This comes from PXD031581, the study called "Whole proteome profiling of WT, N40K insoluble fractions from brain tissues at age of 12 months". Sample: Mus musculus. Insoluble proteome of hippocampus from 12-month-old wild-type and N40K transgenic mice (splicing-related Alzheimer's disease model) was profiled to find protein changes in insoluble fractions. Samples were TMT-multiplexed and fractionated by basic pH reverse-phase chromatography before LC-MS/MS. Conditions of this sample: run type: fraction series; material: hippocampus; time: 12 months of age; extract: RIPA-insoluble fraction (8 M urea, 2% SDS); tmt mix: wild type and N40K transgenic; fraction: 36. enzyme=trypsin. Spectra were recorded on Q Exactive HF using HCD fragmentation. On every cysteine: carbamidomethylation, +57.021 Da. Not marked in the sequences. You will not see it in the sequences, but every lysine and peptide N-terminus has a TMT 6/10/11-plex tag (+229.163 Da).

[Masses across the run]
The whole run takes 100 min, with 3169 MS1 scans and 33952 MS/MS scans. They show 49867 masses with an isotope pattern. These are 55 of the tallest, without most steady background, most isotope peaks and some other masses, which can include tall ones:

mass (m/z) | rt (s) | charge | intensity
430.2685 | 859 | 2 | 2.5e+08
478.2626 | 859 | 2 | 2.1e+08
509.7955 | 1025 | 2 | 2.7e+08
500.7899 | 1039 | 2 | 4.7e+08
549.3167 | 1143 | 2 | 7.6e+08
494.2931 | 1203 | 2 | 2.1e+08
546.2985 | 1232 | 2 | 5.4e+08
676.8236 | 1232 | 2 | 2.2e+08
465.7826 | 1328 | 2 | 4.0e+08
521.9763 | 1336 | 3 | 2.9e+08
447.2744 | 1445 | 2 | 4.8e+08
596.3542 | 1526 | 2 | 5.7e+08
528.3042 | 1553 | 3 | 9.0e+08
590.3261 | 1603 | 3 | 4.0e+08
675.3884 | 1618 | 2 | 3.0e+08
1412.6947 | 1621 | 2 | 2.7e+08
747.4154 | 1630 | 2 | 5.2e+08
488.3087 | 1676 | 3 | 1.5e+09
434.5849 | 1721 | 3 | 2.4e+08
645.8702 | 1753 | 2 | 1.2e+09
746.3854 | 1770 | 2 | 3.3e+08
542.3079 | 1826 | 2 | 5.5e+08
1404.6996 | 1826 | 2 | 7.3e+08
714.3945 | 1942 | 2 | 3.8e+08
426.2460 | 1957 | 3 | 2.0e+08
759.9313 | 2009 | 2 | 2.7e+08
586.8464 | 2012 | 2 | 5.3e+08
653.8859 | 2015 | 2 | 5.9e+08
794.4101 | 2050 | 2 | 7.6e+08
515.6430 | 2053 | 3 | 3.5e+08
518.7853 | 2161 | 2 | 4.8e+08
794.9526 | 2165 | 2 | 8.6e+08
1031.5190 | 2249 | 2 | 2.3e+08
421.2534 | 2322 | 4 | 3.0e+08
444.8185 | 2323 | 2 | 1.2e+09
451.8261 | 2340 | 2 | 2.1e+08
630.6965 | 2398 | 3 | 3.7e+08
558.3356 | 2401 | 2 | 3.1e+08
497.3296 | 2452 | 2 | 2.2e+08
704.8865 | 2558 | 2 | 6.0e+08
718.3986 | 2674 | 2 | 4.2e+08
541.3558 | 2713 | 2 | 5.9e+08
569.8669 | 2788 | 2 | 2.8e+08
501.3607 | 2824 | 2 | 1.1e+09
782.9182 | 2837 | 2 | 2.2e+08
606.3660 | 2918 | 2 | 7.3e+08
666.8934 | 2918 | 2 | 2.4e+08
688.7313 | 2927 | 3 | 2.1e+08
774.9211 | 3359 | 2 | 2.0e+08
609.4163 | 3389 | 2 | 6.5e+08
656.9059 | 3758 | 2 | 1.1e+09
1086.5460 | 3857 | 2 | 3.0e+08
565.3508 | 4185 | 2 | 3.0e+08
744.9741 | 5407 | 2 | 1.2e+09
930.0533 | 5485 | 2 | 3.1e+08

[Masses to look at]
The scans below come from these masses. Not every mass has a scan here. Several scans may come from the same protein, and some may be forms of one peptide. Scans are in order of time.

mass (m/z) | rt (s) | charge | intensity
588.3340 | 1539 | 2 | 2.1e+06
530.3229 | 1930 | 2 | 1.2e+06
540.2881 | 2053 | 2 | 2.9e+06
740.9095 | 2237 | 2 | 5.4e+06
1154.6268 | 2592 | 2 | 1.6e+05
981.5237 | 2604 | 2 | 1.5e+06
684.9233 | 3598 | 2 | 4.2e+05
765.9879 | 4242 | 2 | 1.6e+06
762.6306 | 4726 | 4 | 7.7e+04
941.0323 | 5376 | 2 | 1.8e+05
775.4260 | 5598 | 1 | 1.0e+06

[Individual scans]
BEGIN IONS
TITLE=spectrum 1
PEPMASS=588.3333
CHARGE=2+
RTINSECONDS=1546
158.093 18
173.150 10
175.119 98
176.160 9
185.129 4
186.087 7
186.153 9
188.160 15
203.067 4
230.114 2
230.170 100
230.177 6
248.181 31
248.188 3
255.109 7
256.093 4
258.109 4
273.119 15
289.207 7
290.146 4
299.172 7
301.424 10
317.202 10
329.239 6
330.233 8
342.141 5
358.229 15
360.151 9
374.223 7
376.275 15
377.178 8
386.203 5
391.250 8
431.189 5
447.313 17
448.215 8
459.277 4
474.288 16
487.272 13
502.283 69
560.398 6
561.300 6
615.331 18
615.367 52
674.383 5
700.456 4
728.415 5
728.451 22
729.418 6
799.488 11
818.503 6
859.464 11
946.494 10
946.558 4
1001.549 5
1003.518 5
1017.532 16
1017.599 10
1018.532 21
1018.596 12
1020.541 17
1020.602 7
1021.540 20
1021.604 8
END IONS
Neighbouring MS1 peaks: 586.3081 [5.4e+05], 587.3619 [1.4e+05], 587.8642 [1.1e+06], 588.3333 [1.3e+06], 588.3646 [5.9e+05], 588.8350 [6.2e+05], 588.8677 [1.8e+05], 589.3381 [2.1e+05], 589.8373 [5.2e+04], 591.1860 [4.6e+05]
Best match: SGQILASDR
P(correct): 0.99
From: Membrane-associated guanylate kinase, WW and PDZ domain-containing protein 3 (Magi3, Q9EQJ9)
Annotation:
y1-NH3	158.093
y1	175.119
LA internal	185.129
GQ internal	186.087
SD internal	203.067
whole tag	230.170
y2-NH3	273.119
a1	289.207
y2	290.146
GQI internal	299.172
b1	317.202
y3-NH3	360.151
b2	374.223
y3	377.178
y4-NH3	431.189
y4	448.215
a3	474.288
b3	502.283
y5	561.300
b4	615.367
y6	674.383
a5	700.456
b5	728.451
b6	799.488
y8	859.464
b8	1001.549

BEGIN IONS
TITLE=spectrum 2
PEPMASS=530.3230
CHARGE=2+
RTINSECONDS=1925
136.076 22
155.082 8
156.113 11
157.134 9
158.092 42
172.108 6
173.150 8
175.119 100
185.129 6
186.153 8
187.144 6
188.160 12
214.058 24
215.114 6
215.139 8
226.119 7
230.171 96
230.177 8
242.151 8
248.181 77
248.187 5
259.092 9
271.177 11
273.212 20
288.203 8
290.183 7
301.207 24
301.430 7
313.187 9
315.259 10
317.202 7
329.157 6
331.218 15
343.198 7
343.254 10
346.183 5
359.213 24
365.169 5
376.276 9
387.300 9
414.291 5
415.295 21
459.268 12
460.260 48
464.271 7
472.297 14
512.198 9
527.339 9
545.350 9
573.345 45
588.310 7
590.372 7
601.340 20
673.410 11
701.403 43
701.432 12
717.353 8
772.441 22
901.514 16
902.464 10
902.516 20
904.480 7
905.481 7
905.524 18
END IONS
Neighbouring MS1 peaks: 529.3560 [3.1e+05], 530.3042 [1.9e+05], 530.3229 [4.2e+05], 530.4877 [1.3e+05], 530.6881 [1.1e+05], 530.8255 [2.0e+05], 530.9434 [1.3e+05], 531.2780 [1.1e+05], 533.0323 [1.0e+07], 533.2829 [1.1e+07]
Best match: ETIQALR
P(correct): 0.95
From: RAB11-binding protein RELCH (Relch, Q148V7)
Annotation:
y1-NH3	158.092
y1	175.119
whole tag	230.171
y2-NH3	271.177
y2	288.203
IQA internal	313.187
a1	331.218
TIQ internal	343.198
b1	359.213
b2	460.260
a3	545.350
b3	573.345
a4	673.410
b4	701.403
y6	701.432
b5	772.441
Looks chimeric with: IEELGGGR (2+, m/z 530.30): y4 346.183, y5 459.268, b2 472.297, y6 588.310, b3 601.340, y7 717.353

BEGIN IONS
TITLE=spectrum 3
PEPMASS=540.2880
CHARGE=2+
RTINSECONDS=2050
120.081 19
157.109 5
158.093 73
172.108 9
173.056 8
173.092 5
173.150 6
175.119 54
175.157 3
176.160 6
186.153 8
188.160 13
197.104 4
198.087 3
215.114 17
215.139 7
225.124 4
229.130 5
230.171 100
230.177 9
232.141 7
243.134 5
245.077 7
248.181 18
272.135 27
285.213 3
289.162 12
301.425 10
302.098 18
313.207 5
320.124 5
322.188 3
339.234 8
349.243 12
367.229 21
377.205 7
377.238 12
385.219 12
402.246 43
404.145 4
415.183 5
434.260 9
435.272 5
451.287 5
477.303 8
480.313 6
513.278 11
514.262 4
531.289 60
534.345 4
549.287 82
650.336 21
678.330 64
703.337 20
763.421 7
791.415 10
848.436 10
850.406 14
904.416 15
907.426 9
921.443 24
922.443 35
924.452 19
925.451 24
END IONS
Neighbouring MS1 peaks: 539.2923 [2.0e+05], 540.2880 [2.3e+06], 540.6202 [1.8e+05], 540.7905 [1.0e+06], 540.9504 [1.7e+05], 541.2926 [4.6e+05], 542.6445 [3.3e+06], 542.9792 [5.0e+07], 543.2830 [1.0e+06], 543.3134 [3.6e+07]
Best match: FGDELGGR
P(correct): 0.99
From: Voltage-dependent N-type calcium channel subunit alpha-1B (Cacna1b, O55017)
Annotation:
immonium F	120.081
y1-H2O	157.109
y1-NH3	158.093
GD internal	173.056
y1	175.119
y2-NH3	215.114
EL-CO internal	215.139
EL-H2O internal	225.124
whole tag	230.171
y2	232.141
EL internal	243.134
DE internal	245.077
y3-NH3	272.135
y3	289.162
GDE internal	302.098
a1	349.243
b1	377.238
y4-NH3	385.219
y4	402.246
GDEL internal	415.183
b2	434.260
y5-H2O	513.278
y5-NH3	514.262
y5	531.289
b3	549.287
a4	650.336
b4	678.330
y7	703.337
a5	763.421
b5	791.415
b6	848.436

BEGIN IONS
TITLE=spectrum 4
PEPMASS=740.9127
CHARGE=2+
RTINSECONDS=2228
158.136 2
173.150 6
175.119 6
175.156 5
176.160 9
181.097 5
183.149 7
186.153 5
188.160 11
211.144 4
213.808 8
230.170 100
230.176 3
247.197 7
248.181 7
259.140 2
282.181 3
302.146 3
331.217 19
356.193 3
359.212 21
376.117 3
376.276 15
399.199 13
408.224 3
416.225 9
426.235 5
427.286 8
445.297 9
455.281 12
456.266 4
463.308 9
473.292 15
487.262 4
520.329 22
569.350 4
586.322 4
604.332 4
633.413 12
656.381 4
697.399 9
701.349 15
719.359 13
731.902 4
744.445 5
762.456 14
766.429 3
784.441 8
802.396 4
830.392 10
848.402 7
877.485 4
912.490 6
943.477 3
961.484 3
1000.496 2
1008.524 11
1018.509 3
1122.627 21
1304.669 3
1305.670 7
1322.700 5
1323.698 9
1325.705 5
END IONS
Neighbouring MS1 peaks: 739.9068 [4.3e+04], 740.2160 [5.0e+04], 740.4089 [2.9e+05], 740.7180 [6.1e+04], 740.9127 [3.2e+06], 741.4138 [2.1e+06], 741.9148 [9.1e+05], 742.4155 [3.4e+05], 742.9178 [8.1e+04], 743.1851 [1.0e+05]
Best match: EPLSQPLAPGSR
P(correct): 0.90
From: Voltage-dependent N-type calcium channel subunit alpha-1B (Cacna1b, O55017)
Annotation:
y1	175.119
whole tag	230.170
PLA internal	282.181
y3-NH3	302.146
a1	331.217
b1	359.212
y4-NH3	399.199
y4	416.225
PLSQ internal	426.235
b2	456.266
y5	487.262
b3	569.350
b4	656.381
y7	697.399
b5-H2O	766.429
b5	784.441
y9	912.490
y11	1122.627

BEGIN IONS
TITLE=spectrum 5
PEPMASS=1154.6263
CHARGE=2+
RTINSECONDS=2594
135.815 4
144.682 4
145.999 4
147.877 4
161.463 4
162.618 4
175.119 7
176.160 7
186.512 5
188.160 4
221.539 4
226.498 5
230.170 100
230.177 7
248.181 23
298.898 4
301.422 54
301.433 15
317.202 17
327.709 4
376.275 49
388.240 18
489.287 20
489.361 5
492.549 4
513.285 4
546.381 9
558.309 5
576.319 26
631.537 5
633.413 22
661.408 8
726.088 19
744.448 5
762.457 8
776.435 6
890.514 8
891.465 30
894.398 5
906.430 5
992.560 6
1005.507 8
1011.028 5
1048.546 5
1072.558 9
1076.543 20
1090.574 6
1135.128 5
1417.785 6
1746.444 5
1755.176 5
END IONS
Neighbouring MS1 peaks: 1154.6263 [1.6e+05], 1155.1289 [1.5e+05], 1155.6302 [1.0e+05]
Best match: SATSLSN[+0.9840]GGAIQTQESGIK
P(correct): 0.99
From: Voltage-dependent N-type calcium channel subunit alpha-1B (Cacna1b, O55017)
Annotation:
whole tag	230.170
b1	317.202
y1	376.275
b2	388.240
b3	489.287
y2	489.361
y3	546.381
b4-H2O	558.309
b4	576.319
y4	633.413
y5-H2O	744.448
y5	762.457
b6	776.435
y6	890.514
b7	891.465
b9	1005.507
a10	1048.546
b10	1076.543
y12	1417.785

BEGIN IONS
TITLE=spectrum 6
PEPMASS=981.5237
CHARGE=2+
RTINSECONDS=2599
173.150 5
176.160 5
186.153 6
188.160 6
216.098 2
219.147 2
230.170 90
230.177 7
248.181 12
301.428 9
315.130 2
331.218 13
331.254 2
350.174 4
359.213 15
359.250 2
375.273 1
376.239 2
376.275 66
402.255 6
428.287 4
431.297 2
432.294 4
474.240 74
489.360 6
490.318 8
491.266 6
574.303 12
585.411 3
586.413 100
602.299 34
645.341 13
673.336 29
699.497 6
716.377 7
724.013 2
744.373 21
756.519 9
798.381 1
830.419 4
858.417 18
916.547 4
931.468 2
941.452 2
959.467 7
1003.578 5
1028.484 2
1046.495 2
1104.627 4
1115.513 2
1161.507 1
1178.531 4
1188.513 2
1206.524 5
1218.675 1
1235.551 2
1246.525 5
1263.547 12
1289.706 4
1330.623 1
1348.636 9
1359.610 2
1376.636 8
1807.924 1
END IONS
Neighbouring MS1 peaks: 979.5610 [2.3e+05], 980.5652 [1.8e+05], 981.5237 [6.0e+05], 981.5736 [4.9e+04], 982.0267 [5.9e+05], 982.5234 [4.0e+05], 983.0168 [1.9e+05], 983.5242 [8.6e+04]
Best match: EDQAANTSCGLPLK
P(correct): 0.99
From: HECT domain E3 ubiquitin protein ligase 4 (Hectd4, E9Q2E4)
Annotation:
NT internal	216.098
whole tag	230.170
DQA internal	315.130
a1	331.218
b1	359.213
y1-NH3	359.250
y1	376.275
b2	474.240
y2	489.360
a3	574.303
y3	586.413
b3	602.299
a4	645.341
b4	673.336
y4	699.497
a5	716.377
b5	744.373
y5	756.519
a6	830.419
b6	858.417
y6	916.547
a7	931.468
b7-H2O	941.452
b7	959.467
y7	1003.578
b8-H2O	1028.484
b8	1046.495
y8	1104.627
a9	1178.531
b9-H2O	1188.513
b9	1206.524
y9	1218.675
a10	1235.551
b10-NH3	1246.525
b10	1263.547
y10	1289.706
a11	1348.636
b11-NH3	1359.610
b11	1376.636

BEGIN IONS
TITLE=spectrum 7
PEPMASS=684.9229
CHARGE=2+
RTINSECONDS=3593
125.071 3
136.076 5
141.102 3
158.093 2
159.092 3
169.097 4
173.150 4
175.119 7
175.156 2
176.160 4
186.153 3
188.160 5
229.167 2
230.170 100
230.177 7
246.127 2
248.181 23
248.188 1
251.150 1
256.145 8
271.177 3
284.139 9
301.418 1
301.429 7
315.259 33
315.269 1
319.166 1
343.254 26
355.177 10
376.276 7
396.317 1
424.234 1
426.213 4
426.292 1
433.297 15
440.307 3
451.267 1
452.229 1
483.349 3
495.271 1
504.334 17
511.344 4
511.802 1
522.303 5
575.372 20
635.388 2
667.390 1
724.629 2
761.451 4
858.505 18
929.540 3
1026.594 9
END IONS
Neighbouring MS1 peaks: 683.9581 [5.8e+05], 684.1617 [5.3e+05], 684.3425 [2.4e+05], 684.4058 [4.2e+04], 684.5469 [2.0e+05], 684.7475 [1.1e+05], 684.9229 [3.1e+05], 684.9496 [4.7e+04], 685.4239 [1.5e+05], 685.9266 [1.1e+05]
Best match: IPAPWAAGK
P(correct): 0.99
From: HECT domain E3 ubiquitin protein ligase 4 (Hectd4, E9Q2E4)
Annotation:
PA-CO internal	141.102
immonium W	159.092
PA internal	169.097
whole tag	230.170
PW-CO internal	256.145
PW internal	284.139
a1	315.259
b1	343.254
APW internal	355.177
y1	376.276
APWA internal	426.213
y2	433.297
b2	440.307
PAPW internal	452.229
a3	483.349
y3	504.334
b3	511.344
y4	575.372
y5	761.451
y6	858.505
y7	929.540
y8	1026.594

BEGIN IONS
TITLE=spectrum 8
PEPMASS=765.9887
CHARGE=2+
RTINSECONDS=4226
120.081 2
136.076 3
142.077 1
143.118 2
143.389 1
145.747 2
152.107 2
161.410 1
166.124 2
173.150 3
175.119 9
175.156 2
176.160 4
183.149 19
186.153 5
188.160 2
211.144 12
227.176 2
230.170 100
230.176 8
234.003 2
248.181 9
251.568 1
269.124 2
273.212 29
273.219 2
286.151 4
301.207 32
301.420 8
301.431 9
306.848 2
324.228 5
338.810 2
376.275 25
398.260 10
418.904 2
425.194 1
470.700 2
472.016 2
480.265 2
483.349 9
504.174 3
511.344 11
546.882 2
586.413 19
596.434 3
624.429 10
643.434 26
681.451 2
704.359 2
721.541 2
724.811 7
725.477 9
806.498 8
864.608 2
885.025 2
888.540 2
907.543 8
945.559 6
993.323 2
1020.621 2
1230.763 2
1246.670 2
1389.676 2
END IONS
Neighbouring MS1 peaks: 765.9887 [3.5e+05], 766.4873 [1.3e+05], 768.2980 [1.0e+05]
Best match: APILTYGPLK
P(correct): 0.99
From: EF-hand domain-containing protein 1 (Efhc1, Q9D9T8)
Annotation:
immonium Y	136.076
PI-CO internal	183.149
PI internal	211.144
IL internal	227.176
whole tag	230.170
a1	273.212
b1	301.207
PIL internal	324.228
y1	376.275
b2	398.260
a3	483.349
b3	511.344
y3	586.413
a4	596.434
b4	624.429
y4	643.434
b5	725.477
y5	806.498
b6	888.540
y6	907.543
b7	945.559
y7	1020.621
y9	1230.763

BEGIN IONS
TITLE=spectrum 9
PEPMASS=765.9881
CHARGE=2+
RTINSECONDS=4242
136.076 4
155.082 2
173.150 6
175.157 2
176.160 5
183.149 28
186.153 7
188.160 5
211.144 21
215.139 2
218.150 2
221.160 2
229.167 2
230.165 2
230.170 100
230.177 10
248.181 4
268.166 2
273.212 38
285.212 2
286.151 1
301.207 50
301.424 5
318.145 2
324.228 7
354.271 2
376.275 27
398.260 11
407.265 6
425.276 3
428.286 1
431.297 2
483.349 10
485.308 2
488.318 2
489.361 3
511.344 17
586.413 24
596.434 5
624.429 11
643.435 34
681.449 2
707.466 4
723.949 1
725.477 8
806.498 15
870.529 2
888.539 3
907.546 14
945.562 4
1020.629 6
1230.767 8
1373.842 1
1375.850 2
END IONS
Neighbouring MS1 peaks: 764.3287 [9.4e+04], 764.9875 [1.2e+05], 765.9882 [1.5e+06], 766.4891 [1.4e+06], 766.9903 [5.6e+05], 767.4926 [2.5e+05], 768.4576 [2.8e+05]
The same precursor as scan 8 and at about the same time. The peaks in common include scan 8's b7, y1, y3, y4, y5, y6, y7 and y9.
Best match: APILTYGPLK
P(correct): 0.99
From: EF-hand domain-containing protein 1 (Efhc1, Q9D9T8)
Annotation:
immonium Y	136.076
GP internal	155.082
PI-CO internal	183.149
PI internal	211.144
LT internal	215.139
whole tag	230.170
GPL internal	268.166
a1	273.212
b1	301.207
YGP internal	318.145
PIL internal	324.228
y1	376.275
b2	398.260
PILT internal	425.276
a3	483.349
y2	489.361
b3	511.344
y3	586.413
a4	596.434
b4	624.429
y4	643.435
b5-H2O	707.466
b5	725.477
y5	806.498
b6-H2O	870.529
b6	888.539
y6	907.546
b7	945.562
y7	1020.629
y9	1230.767

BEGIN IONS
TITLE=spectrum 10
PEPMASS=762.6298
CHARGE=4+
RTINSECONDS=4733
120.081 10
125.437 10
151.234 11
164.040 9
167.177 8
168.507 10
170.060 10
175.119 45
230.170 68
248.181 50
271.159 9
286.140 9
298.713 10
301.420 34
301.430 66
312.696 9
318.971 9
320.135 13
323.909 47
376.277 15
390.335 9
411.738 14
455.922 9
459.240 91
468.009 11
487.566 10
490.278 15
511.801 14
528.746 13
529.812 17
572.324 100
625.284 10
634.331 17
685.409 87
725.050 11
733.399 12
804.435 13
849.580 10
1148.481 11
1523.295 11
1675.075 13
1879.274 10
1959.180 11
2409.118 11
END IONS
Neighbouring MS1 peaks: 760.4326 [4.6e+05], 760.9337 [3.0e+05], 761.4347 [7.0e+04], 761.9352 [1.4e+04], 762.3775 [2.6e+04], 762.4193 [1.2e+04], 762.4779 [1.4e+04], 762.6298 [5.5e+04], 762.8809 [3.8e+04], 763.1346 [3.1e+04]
Best match: NDLIHAEEGEDRFVDLCAVGSPFAR isolated at M+1
P(correct): 0.90
From: Voltage-dependent N-type calcium channel subunit alpha-1B (Cacna1b, O55017)
Annotation:
immonium F	120.081
y1	175.119
whole tag	230.170
b5++	411.738
b2	459.240
y4	490.278
b3	572.324
y6	634.331
b4	685.409
y7	733.399
y8	804.435

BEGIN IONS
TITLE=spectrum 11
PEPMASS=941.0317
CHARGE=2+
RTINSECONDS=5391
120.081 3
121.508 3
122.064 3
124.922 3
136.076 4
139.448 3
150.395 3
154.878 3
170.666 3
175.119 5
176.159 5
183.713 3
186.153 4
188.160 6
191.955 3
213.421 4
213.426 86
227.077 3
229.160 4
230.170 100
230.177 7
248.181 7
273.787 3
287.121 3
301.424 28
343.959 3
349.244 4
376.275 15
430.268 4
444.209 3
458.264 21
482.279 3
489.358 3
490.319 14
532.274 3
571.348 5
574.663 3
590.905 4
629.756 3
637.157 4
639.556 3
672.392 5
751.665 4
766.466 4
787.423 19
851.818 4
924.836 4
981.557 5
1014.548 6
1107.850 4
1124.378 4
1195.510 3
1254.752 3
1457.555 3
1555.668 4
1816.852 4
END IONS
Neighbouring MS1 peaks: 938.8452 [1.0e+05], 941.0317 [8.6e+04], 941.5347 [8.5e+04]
Best match: PMLTDLNTYLNK
P(correct): 0.99
From: PRKCA-binding protein (Pick1, Q62083)
Annotation:
immonium Y	136.076
whole tag	230.170
y1	376.275
a2	430.268
TDLN internal	444.209
b2	458.264
y6-H2O++	482.279
y2	490.319
b3	571.348
b4	672.392
y4	766.466
b5	787.423
y6	981.557
b7	1014.548

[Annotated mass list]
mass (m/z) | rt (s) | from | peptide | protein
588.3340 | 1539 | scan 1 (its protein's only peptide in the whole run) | SGQILASDR | Magi3 (rests on one peptide)
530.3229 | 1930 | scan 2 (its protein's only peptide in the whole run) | ETIQALR | Relch (rests on one peptide)
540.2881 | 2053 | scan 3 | FGDELGGR | Cacna1b
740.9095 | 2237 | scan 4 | EPLSQPLAPGSR | Cacna1b
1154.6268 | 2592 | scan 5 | SATSLSN[+0.9840]GGAIQTQESGIK | Cacna1b
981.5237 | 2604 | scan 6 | EDQAANTSCGLPLK | Hectd4
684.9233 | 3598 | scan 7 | IPAPWAAGK | Hectd4
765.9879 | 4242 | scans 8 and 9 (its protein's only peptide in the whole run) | APILTYGPLK | Efhc1 (rests on one peptide)
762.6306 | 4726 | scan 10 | NDLIHAEEGEDRFVDLCAVGSPFAR isolated at M+1 | Cacna1b
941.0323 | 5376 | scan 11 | PMLTDLNTYLNK | Pick1
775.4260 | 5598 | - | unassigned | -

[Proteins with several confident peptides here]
- Scans 3, 4, 5 and 10: 4 peptides of Voltage-dependent N-type calcium channel subunit alpha-1B (Cacna1b, O55017). These scans cover residues 4-11, 426-450, 1907-1925 and 2230-2241 of its 2327 residues.
- Scans 6 and 7: 2 peptides of HECT domain E3 ubiquitin protein ligase 4 (Hectd4, E9Q2E4). These scans cover residues 509-522 and 1060-1068 of its 4418 residues.